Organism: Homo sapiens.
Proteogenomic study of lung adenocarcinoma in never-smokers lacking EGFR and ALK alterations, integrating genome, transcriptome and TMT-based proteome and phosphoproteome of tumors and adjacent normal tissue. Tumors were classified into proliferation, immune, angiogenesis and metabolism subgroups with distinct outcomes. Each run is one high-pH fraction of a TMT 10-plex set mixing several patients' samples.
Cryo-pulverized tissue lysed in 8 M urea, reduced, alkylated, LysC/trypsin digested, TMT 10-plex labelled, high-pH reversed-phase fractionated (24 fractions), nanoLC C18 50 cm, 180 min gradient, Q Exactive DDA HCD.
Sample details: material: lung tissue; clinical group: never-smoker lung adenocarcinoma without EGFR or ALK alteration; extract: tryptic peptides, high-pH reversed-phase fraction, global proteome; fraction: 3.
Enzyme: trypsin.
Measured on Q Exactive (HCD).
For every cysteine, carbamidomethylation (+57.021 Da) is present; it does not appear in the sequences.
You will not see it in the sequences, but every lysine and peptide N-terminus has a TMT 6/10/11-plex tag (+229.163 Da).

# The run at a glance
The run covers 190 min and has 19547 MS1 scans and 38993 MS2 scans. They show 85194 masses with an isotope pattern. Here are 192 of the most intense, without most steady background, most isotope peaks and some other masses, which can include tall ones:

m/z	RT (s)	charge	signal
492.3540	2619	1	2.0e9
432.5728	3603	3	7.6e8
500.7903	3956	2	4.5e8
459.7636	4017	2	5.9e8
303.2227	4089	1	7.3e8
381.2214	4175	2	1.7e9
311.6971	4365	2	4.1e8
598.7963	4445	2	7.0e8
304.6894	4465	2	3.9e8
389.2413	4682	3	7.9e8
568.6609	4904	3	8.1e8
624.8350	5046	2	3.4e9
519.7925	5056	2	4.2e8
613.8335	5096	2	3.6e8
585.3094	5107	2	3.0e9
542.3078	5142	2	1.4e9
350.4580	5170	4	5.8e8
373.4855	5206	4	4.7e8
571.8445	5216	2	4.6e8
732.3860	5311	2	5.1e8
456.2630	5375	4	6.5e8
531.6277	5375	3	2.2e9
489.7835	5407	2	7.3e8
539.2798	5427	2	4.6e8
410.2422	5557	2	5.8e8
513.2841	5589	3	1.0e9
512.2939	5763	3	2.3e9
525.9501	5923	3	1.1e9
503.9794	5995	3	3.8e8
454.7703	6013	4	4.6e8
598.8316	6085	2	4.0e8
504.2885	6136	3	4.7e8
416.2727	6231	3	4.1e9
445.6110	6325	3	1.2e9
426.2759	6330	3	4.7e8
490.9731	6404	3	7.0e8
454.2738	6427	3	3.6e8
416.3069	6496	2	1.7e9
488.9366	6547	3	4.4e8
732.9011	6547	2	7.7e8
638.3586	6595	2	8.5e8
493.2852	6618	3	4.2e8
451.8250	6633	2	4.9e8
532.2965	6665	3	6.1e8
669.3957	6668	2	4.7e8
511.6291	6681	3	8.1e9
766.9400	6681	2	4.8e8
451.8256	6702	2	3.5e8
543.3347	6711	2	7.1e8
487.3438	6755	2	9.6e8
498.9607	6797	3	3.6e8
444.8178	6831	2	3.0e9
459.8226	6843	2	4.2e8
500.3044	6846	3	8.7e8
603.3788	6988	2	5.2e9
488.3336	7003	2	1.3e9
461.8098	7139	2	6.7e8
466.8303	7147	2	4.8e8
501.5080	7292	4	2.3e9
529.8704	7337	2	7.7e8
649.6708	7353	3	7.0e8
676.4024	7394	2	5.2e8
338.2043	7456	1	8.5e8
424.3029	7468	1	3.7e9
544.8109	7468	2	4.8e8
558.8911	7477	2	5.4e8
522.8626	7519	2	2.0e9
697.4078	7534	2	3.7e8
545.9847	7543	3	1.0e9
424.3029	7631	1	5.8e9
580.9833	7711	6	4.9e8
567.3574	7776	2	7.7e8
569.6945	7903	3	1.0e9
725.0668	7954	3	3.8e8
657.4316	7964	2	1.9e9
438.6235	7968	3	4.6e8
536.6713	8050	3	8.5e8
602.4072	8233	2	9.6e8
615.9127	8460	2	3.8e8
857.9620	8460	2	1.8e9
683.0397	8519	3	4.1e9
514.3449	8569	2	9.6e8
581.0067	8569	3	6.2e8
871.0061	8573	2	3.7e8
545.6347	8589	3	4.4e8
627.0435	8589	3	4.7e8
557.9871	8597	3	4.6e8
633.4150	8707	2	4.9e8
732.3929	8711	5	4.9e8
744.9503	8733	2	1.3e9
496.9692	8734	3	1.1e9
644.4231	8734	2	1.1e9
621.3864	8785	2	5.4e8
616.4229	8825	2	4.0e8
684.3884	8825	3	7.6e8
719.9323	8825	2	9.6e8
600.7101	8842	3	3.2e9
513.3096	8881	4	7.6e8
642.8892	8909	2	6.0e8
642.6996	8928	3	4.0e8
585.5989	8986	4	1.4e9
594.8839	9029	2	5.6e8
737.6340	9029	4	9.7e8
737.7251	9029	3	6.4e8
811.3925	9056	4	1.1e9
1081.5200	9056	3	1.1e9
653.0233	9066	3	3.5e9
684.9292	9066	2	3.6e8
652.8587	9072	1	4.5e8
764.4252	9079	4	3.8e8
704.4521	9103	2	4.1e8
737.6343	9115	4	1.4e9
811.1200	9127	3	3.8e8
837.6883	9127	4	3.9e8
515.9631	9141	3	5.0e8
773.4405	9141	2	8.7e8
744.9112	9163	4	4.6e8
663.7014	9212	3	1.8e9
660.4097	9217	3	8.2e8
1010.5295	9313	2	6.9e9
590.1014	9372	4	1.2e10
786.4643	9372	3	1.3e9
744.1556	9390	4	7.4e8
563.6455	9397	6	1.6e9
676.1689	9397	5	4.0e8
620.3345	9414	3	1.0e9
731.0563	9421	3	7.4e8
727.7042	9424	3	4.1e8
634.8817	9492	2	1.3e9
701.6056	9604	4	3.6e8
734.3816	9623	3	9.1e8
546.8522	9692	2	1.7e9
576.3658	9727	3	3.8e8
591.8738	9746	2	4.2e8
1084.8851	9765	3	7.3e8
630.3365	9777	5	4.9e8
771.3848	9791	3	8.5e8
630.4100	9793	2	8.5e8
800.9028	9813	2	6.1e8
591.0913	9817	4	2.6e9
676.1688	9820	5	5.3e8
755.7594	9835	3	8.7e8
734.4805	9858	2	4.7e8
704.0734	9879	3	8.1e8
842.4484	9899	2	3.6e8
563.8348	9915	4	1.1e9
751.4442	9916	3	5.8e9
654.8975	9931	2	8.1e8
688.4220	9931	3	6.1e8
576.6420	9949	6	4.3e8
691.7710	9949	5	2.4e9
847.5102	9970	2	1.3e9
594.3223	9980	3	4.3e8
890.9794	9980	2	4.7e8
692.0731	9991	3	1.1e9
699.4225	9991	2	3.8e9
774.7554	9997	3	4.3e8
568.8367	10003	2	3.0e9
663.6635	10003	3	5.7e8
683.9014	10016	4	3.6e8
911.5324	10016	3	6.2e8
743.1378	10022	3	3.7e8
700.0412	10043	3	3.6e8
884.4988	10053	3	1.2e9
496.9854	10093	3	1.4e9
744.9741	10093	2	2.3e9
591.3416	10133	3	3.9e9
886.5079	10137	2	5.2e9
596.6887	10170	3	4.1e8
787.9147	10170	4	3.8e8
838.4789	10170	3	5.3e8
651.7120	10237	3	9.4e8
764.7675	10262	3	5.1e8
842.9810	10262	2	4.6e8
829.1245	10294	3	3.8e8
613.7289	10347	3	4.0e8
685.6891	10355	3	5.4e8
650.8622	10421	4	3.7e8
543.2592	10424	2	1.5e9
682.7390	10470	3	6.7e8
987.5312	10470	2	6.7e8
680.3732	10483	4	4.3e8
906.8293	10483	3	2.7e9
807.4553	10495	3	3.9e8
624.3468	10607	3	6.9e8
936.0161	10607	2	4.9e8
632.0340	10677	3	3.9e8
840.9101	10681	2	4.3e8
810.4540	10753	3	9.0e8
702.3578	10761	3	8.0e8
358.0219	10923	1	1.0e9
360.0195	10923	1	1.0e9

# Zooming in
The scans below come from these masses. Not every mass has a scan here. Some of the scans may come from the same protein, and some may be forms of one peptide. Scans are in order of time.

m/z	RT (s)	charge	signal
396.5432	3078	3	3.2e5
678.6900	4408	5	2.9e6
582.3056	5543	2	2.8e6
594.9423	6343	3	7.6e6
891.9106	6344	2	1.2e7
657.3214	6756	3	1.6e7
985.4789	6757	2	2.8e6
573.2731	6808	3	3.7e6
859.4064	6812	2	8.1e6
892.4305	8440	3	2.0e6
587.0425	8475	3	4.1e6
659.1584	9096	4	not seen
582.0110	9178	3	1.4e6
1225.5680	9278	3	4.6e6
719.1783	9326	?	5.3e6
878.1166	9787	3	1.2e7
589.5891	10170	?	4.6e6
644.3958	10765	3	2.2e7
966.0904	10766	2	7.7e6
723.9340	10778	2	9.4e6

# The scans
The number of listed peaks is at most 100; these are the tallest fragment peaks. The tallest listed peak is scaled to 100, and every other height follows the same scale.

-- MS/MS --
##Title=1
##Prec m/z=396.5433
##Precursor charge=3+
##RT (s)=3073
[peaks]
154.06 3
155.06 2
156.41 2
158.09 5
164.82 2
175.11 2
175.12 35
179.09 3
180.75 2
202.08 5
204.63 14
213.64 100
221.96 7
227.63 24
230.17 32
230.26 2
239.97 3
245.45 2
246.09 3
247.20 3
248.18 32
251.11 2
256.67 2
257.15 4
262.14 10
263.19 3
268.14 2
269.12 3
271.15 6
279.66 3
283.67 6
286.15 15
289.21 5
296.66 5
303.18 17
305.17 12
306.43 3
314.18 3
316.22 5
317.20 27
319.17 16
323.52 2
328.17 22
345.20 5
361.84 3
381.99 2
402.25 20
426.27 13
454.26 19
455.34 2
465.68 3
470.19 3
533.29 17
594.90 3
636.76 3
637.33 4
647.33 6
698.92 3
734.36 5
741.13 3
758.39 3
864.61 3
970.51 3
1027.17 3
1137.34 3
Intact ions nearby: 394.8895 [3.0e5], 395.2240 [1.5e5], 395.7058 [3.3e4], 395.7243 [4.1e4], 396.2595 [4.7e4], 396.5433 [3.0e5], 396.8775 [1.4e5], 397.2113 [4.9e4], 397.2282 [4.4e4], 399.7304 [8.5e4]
Annotated peaks: y(1)-NH3 (158.09), y(1) (175.12), internal SN (202.08), b(2)++ (227.63), whole tag (230.17), internal NM (246.09), b(3)-H2O++ (262.14), b(3)++ (271.15), y(2)-NH3 (286.15), a(1) (289.21), y(2) (303.18), b(1) (317.20), b(4)-H2O++ (319.17), b(4)++ (328.17), y(3) (402.25), a(2) (426.27), b(2) (454.26), y(4) (533.29), b(4)-H2O (637.33), y(5) (647.33), y(6) (734.36)
Leading candidate: SHSNMVQR
Assignment confidence: high
Alternatives: nothing close

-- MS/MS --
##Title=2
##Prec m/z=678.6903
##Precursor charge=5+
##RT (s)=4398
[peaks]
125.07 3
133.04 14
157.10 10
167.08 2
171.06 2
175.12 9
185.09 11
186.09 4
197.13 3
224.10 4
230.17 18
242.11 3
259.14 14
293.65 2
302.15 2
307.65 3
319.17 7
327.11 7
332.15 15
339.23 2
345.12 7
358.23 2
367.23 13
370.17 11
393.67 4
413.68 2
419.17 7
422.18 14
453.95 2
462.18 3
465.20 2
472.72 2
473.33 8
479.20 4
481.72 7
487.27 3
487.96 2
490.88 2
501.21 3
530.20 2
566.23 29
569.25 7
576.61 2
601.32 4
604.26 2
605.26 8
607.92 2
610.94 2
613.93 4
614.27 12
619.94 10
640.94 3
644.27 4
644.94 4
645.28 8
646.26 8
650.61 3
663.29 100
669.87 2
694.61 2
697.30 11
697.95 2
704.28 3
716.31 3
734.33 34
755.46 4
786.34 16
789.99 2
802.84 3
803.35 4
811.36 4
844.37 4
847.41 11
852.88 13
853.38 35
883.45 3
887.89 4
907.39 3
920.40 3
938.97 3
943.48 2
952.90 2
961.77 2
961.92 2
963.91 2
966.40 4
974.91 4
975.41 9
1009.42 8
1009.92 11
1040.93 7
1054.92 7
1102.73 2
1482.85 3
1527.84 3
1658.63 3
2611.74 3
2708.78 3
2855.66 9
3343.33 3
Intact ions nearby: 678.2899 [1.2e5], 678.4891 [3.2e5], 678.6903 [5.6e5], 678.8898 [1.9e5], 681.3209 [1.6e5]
Annotated peaks: C(cam) immonium (133.04), internal PS-CO (157.10), internal PS-H2O (167.08), y(1) (175.12), internal PS (185.09), internal GQ (186.09), internal PSG-H2O (224.10), whole tag (230.17), internal PSG (242.11), y(3)-NH3 (302.15), b(3)++ (307.65), y(3) (319.17), internal CPS-H2O (327.11), y(6)++ (332.15), a(1) (339.23), internal CPS (345.12), b(1) (367.23), internal PSGQ (370.17), b(5)++ (393.67), b(6)++ (422.18), y(4)-NH3 (462.18), b(10)+++ (465.20), y(4) (479.20), y(5) (566.23), y(6)-H2O (645.28), y(6)-NH3 (646.26), y(6) (663.29), b(10)++ (697.30), y(7)-H2O (716.31), y(7) (734.33), b(5) (786.34), b(12)++ (802.84), b(12)++ 13C (803.35), y(8) (847.41)
Leading candidate: HSCGDGFCSRPNM[+15.9949]CTCPSGQIAPSCGSR selected as M+1
Assignment confidence: medium
Alternatives: HSCGDGFCSRPNMCTCP[+15.9949]SGQIAPSCGSR selected as M+1 [very low]
The peaks do not settle the modification site.

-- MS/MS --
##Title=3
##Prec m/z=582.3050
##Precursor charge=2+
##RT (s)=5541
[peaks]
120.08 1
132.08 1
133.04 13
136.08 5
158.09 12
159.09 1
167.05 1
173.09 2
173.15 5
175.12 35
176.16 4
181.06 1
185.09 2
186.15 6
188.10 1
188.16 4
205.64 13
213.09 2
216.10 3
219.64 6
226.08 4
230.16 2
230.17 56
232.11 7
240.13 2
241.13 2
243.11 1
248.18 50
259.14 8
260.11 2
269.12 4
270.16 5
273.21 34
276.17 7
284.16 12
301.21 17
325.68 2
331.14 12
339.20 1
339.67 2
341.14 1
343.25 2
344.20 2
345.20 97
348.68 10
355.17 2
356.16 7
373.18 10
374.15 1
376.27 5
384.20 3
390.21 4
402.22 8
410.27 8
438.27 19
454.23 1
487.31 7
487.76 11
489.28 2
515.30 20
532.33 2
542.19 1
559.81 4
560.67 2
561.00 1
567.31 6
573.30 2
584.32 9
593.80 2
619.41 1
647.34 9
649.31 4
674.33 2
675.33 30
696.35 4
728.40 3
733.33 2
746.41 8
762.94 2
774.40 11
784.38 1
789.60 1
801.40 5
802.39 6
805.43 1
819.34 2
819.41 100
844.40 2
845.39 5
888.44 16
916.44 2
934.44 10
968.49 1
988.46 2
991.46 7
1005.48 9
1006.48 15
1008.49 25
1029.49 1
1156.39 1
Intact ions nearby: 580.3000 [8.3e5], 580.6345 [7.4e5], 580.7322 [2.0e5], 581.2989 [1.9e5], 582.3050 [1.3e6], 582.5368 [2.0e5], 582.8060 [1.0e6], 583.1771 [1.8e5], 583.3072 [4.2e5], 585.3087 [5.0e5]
Annotated peaks: C(cam) immonium (133.04), y(1)-NH3 (158.09), y(1) (175.12), internal NT-CO (188.10), internal NT (216.10), whole tag (230.17), internal CV-CO (232.11), y(2)-NH3 (259.14), internal CV (260.11), y(2) (276.17), internal GLC (331.14), b(1) (345.20), y(3)-NH3 (373.18), internal CVN (374.15), y(3) (390.21), b(2) (402.22), a(3) (487.31), y(4) (489.28), b(3) (515.30), p-H2O++ (573.30), a(4) (647.34), y(5) (649.31), b(4) (675.33), a(5) (746.41), b(5) (774.40), y(7)-H2O (801.40), y(7)-NH3 (802.39), y(7) (819.41), b(6) (888.44)
Leading candidate: N[+0.9840]GLCVNTR
Assignment confidence: high
Alternatives: nothing close

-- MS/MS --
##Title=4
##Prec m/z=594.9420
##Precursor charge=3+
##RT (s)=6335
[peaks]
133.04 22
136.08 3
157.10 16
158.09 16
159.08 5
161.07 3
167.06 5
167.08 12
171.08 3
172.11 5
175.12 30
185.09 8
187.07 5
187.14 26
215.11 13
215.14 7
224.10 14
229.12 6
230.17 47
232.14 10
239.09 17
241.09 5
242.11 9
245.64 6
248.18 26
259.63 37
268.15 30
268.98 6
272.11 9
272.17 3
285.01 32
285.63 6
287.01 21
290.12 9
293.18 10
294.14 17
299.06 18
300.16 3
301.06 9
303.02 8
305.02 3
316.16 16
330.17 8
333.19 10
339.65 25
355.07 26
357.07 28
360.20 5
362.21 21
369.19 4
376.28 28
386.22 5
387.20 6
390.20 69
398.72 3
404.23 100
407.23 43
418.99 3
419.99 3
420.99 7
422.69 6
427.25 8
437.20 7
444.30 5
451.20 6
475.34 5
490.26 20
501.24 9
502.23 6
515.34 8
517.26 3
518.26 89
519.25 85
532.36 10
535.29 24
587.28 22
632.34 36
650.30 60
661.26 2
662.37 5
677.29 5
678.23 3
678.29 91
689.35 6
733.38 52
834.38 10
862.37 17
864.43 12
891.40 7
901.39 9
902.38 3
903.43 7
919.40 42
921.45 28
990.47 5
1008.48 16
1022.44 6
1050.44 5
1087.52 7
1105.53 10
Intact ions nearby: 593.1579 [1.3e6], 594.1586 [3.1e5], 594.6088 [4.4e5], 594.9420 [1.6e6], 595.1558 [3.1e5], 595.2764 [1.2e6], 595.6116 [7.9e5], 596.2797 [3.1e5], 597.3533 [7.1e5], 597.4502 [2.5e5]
Annotated peaks: C(cam) immonium (133.04), internal PS-CO (157.10), y(1)-NH3 (158.09), internal TG (159.08), internal PS-H2O (167.08), y(1) (175.12), internal PS (185.09), internal DA (187.07), internal TL-CO (187.14), y(2)-NH3 (215.11), internal TL (215.14), internal PSG-H2O (224.10), internal LD (229.12), whole tag (230.17), y(2) (232.14), internal PSG (242.11), internal GMT-H2O (272.11), internal GMT (290.12), internal LDA (300.16), y(3)-NH3 (316.16), internal TLD (330.17), y(3) (333.19), a(1) (362.21), y(4)-H2O (386.22), y(4)-NH3 (387.20), b(1) (390.20), y(4) (404.23), a(2) (490.26), y(5)-NH3 (502.23), b(2) (518.26), y(5) (519.25), y(6) (632.34), a(3) (650.30), b(3)-NH3 (661.26), b(3) (678.29), y(7) (733.38), a(5) (834.38), b(5) (862.37), y(8) (864.43), a(6) (891.40), b(6)-H2O (901.39), y(9)-H2O (903.43), b(6) (919.40), y(9) (921.45), y(10)-H2O (990.47), y(10) (1008.48), a(7) (1022.44), b(7) (1050.44), y(11)-H2O (1087.52), y(11) (1105.53)
Leading candidate: CQCPSGMTLDATGR
Assignment confidence: high
Alternatives: nothing close

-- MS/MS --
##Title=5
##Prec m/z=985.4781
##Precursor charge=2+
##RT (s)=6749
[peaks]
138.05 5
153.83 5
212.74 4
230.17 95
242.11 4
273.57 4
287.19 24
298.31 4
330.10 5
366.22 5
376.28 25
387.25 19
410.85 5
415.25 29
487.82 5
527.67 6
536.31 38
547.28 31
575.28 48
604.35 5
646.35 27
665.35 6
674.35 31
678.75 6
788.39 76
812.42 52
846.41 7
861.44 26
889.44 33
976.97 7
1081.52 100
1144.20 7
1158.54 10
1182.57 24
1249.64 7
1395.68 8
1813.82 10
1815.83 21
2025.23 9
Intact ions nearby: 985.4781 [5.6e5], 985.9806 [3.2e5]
Annotated peaks: whole tag (230.17), b(1) (287.19), y(1) (376.28), a(2) (387.25), b(2) (415.25), y(2) (536.31), a(3) (547.28), b(3) (575.28), a(4) (646.35), y(3) (665.35), b(4) (674.35), b(5) (788.39), y(4) (812.42), a(6) (861.44), b(6) (889.44), p-NH3++ (976.97), y(7) (1081.52), b(9) (1158.54), y(8) (1182.57), y(10) (1395.68)
Leading candidate: GQCVNTPGDFECK
Assignment confidence: high
Alternatives: nothing close

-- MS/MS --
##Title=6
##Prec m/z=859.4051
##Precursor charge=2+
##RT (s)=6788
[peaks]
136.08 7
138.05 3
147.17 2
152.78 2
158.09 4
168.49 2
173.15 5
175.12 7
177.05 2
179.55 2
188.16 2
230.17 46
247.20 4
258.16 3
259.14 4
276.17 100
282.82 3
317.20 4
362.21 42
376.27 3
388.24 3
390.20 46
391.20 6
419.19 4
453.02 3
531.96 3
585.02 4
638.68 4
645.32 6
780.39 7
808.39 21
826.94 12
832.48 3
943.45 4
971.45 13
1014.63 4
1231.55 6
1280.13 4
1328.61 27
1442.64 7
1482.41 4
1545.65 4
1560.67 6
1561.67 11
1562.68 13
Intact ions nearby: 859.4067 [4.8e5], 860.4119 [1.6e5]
Annotated peaks: Y immonium (136.08), y(1)-NH3 (158.09), y(1) (175.12), whole tag (230.17), y(2)-H2O (258.16), y(2)-NH3 (259.14), y(2) (276.17), a(1) (362.21), b(1) (390.20), y(3) (391.20), internal PTGY (419.19), b(4) (645.32), a(5) (780.39), b(5) (808.39), a(6) (943.45), b(6) (971.45), y(10) (1231.55), y(11) (1328.61), b(10) (1442.64)
Leading candidate: CPTGYYLNEDTR
Assignment confidence: high
Alternatives: nothing close

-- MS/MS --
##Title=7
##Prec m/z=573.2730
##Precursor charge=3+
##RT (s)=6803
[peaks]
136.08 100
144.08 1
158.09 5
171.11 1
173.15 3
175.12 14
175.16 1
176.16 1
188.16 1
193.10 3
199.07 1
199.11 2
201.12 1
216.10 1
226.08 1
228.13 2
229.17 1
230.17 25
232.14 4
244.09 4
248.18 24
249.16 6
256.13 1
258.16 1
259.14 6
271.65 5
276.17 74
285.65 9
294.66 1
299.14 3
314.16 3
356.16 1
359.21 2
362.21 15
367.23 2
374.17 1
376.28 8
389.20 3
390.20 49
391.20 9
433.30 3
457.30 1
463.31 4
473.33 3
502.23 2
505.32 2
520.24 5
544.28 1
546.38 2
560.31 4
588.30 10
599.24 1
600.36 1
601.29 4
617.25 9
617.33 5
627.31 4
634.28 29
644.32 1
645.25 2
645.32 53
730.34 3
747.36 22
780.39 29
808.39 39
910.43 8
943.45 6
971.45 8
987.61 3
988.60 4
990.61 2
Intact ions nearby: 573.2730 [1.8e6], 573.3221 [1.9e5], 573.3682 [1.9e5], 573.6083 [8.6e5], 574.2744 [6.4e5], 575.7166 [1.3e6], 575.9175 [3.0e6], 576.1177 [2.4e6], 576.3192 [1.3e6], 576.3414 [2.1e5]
The same neutral mass as scan 6, at another charge and at about the same time. Recurring here: that scan's b(1), b(4), b(5), b(6), y(1), y(2) and y(3).
Annotated peaks: Y immonium (136.08), y(1)-NH3 (158.09), internal PT-CO (171.11), y(1) (175.12), internal PT (199.11), internal NE-CO (216.10), internal NE-H2O (226.08), internal LN (228.13), whole tag (230.17), internal NE (244.09), internal PTG (256.13), y(2)-H2O (258.16), y(2)-NH3 (259.14), y(2) (276.17), a(1) (362.21), y(3)-NH3 (374.17), b(1) (390.20), y(3) (391.20), y(4)-H2O (502.23), y(4) (520.24), a(3) (560.31), b(3) (588.30), y(5)-NH3 (617.25), a(4) (617.33), b(4)-H2O (627.31), y(5) (634.28), b(4) (645.32), y(6)-NH3 (730.34), y(6) (747.36), a(5) (780.39), b(5) (808.39), y(7) (910.43), a(6) (943.45), b(6) (971.45)
Leading candidate: CPTGYYLNEDTR
Assignment confidence: high
Alternatives: nothing close

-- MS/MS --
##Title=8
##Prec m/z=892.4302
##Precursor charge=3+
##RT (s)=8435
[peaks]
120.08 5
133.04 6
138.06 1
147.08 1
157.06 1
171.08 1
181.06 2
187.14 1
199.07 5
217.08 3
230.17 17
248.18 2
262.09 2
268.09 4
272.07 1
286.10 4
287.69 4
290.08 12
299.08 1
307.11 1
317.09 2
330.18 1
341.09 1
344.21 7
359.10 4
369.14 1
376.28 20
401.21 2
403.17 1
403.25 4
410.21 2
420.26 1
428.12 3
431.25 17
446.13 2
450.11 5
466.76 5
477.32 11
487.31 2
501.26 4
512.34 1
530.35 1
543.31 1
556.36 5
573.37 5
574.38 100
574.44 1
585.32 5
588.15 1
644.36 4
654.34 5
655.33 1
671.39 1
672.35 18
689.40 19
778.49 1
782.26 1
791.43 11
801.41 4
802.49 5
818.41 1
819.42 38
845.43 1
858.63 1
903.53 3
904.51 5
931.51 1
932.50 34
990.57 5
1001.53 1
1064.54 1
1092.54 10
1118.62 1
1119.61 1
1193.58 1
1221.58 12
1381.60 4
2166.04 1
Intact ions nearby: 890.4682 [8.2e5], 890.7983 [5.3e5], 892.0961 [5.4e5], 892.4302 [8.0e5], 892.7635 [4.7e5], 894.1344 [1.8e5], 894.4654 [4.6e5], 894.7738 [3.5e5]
Annotated peaks: F immonium (120.08), C(cam) immonium (133.04), internal SE-H2O (199.07), internal SE (217.08), whole tag (230.17), internal CE-CO (262.09), internal CE-H2O (272.07), y(3)++ (287.69), internal CE (290.08), b(1) (344.21), y(1) (376.28), internal ICE (403.17), a(2) (403.25), b(2) (431.25), internal CEC (450.11), y(2) (477.32), y(3)-H2O (556.36), y(3) (574.38), b(4) (585.32), a(5) (644.36), b(5)-H2O (654.34), y(4)-H2O (671.39), b(5) (672.35), y(4) (689.40), a(6) (791.43), b(6)-H2O (801.41), y(5) (802.49), b(6) (819.42), y(6) (903.53), a(7) (904.51), b(7) (932.50), y(7) (990.57), a(8) (1064.54), b(8) (1092.54), y(8) (1119.61), a(9) (1193.58), b(9) (1221.58), b(10) (1381.60)
Leading candidate: NSPGSFICECSSESTLDPTK selected as M+1
Assignment confidence: high
Alternatives: nothing close

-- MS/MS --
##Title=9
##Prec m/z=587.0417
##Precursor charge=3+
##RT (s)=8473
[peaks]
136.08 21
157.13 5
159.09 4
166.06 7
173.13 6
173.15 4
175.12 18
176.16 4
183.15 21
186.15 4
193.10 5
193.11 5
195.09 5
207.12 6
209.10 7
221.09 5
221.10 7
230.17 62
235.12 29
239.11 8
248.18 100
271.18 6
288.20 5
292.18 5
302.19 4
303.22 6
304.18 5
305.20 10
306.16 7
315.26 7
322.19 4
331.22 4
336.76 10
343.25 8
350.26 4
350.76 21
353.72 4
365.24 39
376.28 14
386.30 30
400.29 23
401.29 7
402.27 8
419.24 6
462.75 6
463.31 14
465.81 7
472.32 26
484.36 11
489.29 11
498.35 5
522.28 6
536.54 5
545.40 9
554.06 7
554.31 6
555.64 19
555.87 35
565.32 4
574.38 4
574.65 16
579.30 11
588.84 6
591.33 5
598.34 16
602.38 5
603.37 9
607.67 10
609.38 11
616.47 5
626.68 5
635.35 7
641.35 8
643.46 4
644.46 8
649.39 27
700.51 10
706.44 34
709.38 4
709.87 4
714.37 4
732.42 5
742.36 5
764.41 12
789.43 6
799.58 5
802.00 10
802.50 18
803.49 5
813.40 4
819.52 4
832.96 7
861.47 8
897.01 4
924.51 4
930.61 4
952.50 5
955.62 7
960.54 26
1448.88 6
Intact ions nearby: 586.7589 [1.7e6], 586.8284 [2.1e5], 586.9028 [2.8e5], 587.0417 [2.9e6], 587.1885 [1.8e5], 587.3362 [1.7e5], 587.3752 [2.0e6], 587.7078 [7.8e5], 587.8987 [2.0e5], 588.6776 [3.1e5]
Annotated peaks: W immonium (159.09), whole tag (230.17), a(1) (315.26), b(1) (343.25), b(2)++ (350.76), y(1) (376.28), b(3)++ (400.29), y(2) (463.31), b(5)++ (498.35), b(6)++ (555.87), y(3) (649.39), b(2) (700.51), y(4) (764.41), b(3) (799.58), y(6) (960.54)
Leading candidate: IKVPVDWSK
Assignment confidence: high
Alternatives: nothing close

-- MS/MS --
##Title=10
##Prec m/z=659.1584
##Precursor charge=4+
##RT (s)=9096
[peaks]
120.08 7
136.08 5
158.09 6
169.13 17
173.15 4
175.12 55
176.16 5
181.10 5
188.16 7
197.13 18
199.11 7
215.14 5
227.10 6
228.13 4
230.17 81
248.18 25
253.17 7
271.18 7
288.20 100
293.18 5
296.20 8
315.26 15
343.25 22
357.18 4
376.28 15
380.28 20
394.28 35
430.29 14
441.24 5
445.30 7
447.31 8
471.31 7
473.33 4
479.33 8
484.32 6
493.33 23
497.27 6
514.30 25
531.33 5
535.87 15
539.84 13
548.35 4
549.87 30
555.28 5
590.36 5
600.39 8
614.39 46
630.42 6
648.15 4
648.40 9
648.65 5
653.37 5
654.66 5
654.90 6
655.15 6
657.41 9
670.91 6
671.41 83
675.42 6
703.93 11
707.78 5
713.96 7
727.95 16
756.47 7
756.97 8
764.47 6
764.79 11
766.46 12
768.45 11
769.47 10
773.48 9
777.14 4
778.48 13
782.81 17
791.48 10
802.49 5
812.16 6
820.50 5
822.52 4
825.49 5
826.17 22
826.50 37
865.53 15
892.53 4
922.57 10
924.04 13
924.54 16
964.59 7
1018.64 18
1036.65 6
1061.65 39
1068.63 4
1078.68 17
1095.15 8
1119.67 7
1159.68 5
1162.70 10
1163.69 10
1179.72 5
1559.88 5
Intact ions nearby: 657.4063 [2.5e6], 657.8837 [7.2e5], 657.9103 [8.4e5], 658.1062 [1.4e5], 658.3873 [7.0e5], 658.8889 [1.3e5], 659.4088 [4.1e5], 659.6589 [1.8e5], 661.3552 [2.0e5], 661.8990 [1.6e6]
Annotated peaks: y(1)-NH3 (158.09), internal PV-CO (169.13), y(1) (175.12), internal PT-H2O (181.10), internal PV (197.13), internal PT (199.11), internal TL (215.14), internal PE (227.10), internal NL (228.13), whole tag (230.17), y(2)-NH3 (271.18), y(2) (288.20), internal PVV (296.20), a(1) (315.26), b(1) (343.25), internal LEN (357.18), b(3)++ (394.28), b(2) (430.29), internal PTLE (441.24), internal SK (445.30), b(5)-H2O++ (484.32), b(5)++ (493.33), y(4)-NH3 (497.27), y(4) (514.30), y(9)-NH3++ (531.33), y(9)++ (539.84), b(6)++ (549.87), internal PTLEN (555.28), y(10)++ (590.36), b(7)++ (614.39), y(5)-NH3 (653.37), p-H2O++++ (654.66), p-NH3++++ (654.90), p-NH3++++ 13C (655.15), b(8)++ (671.41), y(12)++ (703.93), b(9)++ (727.95), y(6)-NH3 (766.46), y(13)++ (768.45), b(10)-H2O++ (769.47), b(10)++ (778.48), b(17)+++ (782.81), b(18)+++ (820.50), y(7)-NH3 (865.53), y(16)++ (924.04), y(16)++ 13C (924.54), y(8)-NH3 (964.59), y(9)-NH3 (1061.65), y(9) (1078.68), y(10)-NH3 (1162.70), y(10)-NH3 13C (1163.69), y(10) (1179.72)
Leading candidate: LSKPTLENLTPVVLRPEIR
Assignment confidence: high
Alternatives: nothing close

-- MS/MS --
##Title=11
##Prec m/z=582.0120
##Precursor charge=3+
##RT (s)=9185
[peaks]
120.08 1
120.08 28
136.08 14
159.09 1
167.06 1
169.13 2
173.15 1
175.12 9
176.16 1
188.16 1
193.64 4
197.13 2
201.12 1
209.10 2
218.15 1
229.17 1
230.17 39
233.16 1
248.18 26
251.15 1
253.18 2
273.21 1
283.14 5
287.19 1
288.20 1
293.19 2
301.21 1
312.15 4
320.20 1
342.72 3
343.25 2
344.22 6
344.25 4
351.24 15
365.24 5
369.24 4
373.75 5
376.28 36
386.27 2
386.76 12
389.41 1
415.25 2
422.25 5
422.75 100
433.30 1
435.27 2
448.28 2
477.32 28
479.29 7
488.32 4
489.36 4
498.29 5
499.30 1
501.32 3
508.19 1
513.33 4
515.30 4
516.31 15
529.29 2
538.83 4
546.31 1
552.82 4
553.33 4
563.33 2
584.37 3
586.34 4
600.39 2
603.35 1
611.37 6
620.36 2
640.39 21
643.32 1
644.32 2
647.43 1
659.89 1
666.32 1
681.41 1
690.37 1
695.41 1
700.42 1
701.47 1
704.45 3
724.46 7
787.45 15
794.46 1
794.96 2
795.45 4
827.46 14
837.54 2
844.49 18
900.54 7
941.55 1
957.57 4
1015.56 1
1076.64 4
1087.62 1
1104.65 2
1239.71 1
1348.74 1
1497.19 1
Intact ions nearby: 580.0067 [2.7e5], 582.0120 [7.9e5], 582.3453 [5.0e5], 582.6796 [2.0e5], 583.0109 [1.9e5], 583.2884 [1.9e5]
Annotated peaks: F immonium (120.08), Y immonium (136.08), internal PV-CO (169.13), b(1)++ (193.64), internal PV (197.13), whole tag (230.17), internal PVD (312.15), b(4)++ (365.24), y(1) (376.28), b(1) (386.27), b(5)++ (422.75), y(2) (477.32), b(6)++ (479.29), b(2)-NH3 (516.31), b(7)++ (552.82), b(7)++ 13C (553.33), y(3) (640.39), y(4) (787.45), b(5)-NH3 (827.46), b(5) (844.49), y(5) (900.54), b(6) (957.57), y(6) (1015.56), a(7) (1076.64), b(7)-NH3 (1087.62), b(7) (1104.65)
Leading candidate: RFPVDIFYTK
Assignment confidence: high
Alternatives: nothing close

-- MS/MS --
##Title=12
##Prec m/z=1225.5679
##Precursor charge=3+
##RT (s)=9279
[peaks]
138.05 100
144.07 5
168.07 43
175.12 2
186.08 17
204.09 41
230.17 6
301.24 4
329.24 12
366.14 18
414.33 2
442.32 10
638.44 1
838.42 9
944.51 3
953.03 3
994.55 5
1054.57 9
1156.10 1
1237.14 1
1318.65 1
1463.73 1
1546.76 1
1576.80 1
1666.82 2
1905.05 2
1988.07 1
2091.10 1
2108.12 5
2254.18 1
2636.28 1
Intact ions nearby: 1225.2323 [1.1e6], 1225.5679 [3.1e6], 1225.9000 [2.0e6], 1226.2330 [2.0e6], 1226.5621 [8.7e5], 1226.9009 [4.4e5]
Annotated peaks: HexNAc fragment (138.05), HexNAc fragment (144.07), HexNAc-2H2O (168.07), y(1) (175.12), HexNAc-H2O (186.08), HexNAc (204.09), whole tag (230.17), a(1) (301.24), b(1) (329.24), HexHexNAc (366.14), a(2) (414.33), b(2) (442.32), b(4) (638.44), y(6) (838.42), Y0++ (953.03), Y1++ (1054.57), Y2++ (1156.10), Y3++ (1237.14), y(12) (1463.73), y(13) (1576.80), Y0 (1905.05), Y1 (2108.12), Y1+Fuc (2254.18)
Leading candidate: VLPVN[+1768.6395]VTDYCQLVR selected as M+1
Assignment confidence: fairly high
Alternatives: nothing close

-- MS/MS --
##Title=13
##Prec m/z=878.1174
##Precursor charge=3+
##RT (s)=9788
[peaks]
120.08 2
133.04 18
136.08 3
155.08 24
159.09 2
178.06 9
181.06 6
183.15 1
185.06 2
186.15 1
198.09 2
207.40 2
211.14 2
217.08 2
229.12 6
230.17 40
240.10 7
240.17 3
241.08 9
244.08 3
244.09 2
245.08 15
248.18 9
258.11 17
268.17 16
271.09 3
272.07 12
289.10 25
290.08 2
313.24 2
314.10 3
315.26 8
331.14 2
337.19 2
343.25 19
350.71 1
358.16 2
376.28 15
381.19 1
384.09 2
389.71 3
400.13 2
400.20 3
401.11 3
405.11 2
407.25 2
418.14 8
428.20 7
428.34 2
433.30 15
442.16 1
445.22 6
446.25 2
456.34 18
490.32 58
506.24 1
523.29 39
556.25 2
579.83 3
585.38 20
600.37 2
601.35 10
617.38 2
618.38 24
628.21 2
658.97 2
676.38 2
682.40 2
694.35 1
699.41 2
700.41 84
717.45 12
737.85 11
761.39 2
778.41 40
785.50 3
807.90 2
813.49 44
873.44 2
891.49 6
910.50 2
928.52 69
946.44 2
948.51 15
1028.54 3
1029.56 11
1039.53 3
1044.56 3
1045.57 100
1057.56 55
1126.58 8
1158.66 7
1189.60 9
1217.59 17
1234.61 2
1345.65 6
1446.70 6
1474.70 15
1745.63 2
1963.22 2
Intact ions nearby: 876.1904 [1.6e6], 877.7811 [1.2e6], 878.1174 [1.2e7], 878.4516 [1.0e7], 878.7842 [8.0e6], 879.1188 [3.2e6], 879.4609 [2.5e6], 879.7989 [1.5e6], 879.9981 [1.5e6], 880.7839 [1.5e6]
Annotated peaks: C(cam) immonium (133.04), internal PG (155.08), internal LP-CO (183.15), internal LP (211.14), internal ED-CO (217.08), internal DI (229.12), whole tag (230.17), internal QE-H2O (240.10), internal ED (245.08), internal QE (258.11), internal LPG (268.17), internal EC-H2O (272.07), internal CQ (289.10), internal EC (290.08), a(1) (315.26), internal GLC (331.14), b(1) (343.25), internal LED (358.16), y(1) (376.28), y(5)-NH3++ (381.19), y(5)++ (389.71), internal ECQ-H2O (400.13), internal DEC (405.11), internal ECQ (418.14), internal PGLC (428.20), a(2) (428.34), y(2) (433.30), y(6)++ (446.25), b(2) (456.34), y(3) (490.32), y(8)++ (523.29), internal PGLCQ (556.25), y(9)++ (579.83), b(3) (585.38), y(4)-H2O (600.37), y(4)-NH3 (601.35), y(4) (618.38), b(4)-H2O (682.40), b(4) (700.41), y(5)-NH3 (761.39), y(5) (778.41), a(5) (785.50), b(5) (813.49), y(6) (891.49), b(6) (928.52), y(7) (948.51), y(8)-NH3 (1028.54), a(7) (1029.56), y(8) (1045.57), b(7) (1057.56), y(9) (1158.66), a(8) (1189.60), b(8) (1217.59), b(9) (1345.65), a(10) (1446.70), b(10) (1474.70)
Leading candidate: ILEDIDECQELPGLCQGGK
Assignment confidence: high
Alternatives: nothing close

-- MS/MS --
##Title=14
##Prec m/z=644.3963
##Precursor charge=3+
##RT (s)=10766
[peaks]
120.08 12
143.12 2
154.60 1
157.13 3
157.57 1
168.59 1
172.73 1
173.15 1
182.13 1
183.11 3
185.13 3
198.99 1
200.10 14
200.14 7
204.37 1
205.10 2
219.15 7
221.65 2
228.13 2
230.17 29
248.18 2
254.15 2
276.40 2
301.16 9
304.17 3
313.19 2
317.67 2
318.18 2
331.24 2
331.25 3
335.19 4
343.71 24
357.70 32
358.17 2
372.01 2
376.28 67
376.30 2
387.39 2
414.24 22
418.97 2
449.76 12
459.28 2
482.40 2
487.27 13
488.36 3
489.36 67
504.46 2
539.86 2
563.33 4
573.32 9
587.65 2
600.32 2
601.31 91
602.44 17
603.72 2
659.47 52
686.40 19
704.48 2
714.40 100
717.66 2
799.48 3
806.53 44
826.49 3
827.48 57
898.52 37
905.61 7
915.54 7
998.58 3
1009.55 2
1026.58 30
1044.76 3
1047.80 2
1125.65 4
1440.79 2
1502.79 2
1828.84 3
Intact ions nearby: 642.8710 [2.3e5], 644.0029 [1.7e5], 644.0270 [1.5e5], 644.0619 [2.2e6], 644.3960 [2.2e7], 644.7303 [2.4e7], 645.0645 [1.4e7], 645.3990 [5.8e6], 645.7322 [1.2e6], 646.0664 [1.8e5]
Annotated peaks: F immonium (120.08), internal LA-CO (157.13), internal LA (185.13), internal AQ (200.10), internal NI-CO (200.14), internal FG (205.10), internal NI (228.13), whole tag (230.17), internal VFG (304.17), internal LAQ (313.19), internal FGI (318.18), y(1) (376.28), a(2) (459.28), b(2) (487.27), y(2) (489.36), a(3) (573.32), b(3) (601.31), y(3) (602.44), y(4) (659.47), a(4) (686.40), b(4) (714.40), a(5) (799.48), y(5) (806.53), b(5) (827.48), b(6) (898.52), y(6) (905.61), a(7) (998.58), b(7)-NH3 (1009.55), b(7) (1026.58), b(8) (1125.65)
Leading candidate: EQNILAQVFGILK
Assignment confidence: high
Alternatives: nothing close

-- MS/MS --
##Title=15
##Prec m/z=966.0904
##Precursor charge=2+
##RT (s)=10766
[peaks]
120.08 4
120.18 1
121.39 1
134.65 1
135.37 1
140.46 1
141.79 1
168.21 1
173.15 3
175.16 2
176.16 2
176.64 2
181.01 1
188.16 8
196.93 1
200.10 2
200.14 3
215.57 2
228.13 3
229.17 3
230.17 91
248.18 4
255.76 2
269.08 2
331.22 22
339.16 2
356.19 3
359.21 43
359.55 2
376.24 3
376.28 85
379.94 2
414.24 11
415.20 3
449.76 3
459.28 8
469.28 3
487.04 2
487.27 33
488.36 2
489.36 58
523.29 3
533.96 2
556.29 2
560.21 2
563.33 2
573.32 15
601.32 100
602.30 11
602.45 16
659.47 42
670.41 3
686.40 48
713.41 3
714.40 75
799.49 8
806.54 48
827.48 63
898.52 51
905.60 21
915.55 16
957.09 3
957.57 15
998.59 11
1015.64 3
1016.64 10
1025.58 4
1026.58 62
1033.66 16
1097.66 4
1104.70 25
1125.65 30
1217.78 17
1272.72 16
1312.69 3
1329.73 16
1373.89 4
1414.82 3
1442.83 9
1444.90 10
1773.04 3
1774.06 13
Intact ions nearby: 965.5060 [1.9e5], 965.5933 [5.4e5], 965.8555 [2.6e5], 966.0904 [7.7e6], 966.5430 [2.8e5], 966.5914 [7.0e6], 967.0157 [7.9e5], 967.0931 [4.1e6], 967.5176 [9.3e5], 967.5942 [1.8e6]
Same neutral mass as scan 14, in a different charge state and at about the same time. Recurring here: scan 14's b(7), b(8), y(1), y(2), y(3), y(4), y(5) and y(6).
Annotated peaks: F immonium (120.08), internal AQ (200.10), internal NI-CO (200.14), internal NI (228.13), whole tag (230.17), a(1) (331.22), internal QNI (356.19), b(1) (359.21), y(1) (376.28), a(2) (459.28), internal QNIL (469.28), b(2) (487.27), y(2) (489.36), a(3) (573.32), b(3) (601.32), y(3) (602.45), y(4) (659.47), a(4) (686.40), b(4) (714.40), a(5) (799.49), y(5) (806.54), b(5) (827.48), b(6) (898.52), y(6) (905.60), p-H2O++ (957.09), p-NH3++ (957.57), a(7) (998.59), y(7)-NH3 (1016.64), b(7) (1026.58), y(7) (1033.66), a(8) (1097.66), y(8) (1104.70), b(8) (1125.65), y(9) (1217.78), b(9) (1272.72), b(10) (1329.73), a(11) (1414.82), b(11) (1442.83), y(11) (1444.90)
Leading candidate: EQNILAQVFGILK
Assignment confidence: high
Alternatives: nothing close

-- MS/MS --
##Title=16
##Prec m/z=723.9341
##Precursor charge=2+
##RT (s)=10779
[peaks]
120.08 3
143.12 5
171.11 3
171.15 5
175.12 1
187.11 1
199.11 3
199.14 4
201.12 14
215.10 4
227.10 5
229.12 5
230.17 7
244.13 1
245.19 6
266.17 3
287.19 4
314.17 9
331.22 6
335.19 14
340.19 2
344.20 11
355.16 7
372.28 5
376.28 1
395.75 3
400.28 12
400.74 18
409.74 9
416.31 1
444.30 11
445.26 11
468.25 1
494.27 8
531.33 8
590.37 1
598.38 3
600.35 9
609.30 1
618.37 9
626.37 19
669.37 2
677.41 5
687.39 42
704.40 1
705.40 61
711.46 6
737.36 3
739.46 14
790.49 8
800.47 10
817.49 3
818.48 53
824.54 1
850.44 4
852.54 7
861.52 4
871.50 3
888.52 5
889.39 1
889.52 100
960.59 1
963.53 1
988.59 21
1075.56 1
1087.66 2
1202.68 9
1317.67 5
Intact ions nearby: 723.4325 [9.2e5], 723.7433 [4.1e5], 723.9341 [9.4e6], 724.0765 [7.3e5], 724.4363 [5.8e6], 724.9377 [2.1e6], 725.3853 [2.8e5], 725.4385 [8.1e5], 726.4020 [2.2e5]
Annotated peaks: internal AV-CO (143.12), internal AV (171.11), internal VV-CO (171.15), internal VD-CO (187.11), internal VV (199.14), internal IS (201.12), internal VD (215.10), internal DL (229.12), whole tag (230.17), y(2) (245.19), internal VVD (314.17), b(1) (331.22), a(2) (416.31), b(2) (444.30), b(3) (531.33), a(4) (590.37), b(4)-H2O (600.35), b(4) (618.37), a(5) (677.41), b(5)-H2O (687.39), b(5) (705.40), a(6) (790.49), b(6)-H2O (800.47), b(6) (818.48), a(7) (861.52), b(7)-H2O (871.50), b(7) (889.52), a(8) (960.59), b(8) (988.59), b(9) (1087.66), b(10) (1202.68)
Leading candidate: TISSSLAVVDLI
Assignment confidence: high
Alternatives: nothing close

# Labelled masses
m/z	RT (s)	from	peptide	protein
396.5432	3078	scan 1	SHSNMVQR	ITPR2
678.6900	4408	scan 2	HSCGDGFCSRPNM[+15.9949]CTCPSGQIAPSCGSR selected as M+1 (site uncertain)	FBN1
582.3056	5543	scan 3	N[+0.9840]GLCVNTR	FBN1
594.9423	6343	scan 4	CQCPSGMTLDATGR	FBN1
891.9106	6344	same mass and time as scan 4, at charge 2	CQCPSGMTLDATGR	FBN1
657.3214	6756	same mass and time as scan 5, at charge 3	GQCVNTPGDFECK	FBN1
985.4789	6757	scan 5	GQCVNTPGDFECK	FBN1
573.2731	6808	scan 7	CPTGYYLNEDTR	FBN1
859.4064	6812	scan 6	CPTGYYLNEDTR	FBN1
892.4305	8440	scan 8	NSPGSFICECSSESTLDPTK selected as M+1	FBN1
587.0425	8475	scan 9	IKVPVDWSK	PLS3
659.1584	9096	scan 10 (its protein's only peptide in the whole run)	LSKPTLENLTPVVLRPEIR	CASP9 (rests on one peptide)
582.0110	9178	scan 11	RFPVDIFYTK	DHX16
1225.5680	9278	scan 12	VLPVN[+1768.6395]VTDYCQLVR selected as M+1	FBN1
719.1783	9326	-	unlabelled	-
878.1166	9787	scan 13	ILEDIDECQELPGLCQGGK	FBN1
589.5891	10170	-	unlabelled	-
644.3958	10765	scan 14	EQNILAQVFGILK	ITPR2
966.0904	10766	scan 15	EQNILAQVFGILK	ITPR2
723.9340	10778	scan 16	TISSSLAVVDLI	PLS3

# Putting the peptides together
- Scans 1, 14 and 15: 2 peptides of Inositol 1,4,5-trisphosphate-gated calcium channel ITPR2 (ITPR2, Q14571). These scans cover residues 511-523 and 1566-1573 of its 2701 residues.
- Scans 2, 3, 4, 5, 6, 7, 8, 12 and 13: 8 peptides of Fibrillin-1 (FBN1, P35555). These scans cover residues 87-114, 444-457, 823-842, 923-930, 935-948, 1084-1096, 1603-1621 and 1633-1644 of its 2871 residues.
- Scans 9 and 16: 2 peptides of Plastin-3 (PLS3, P13797). These scans cover residues 436-444 and 548-559 of its 630 residues.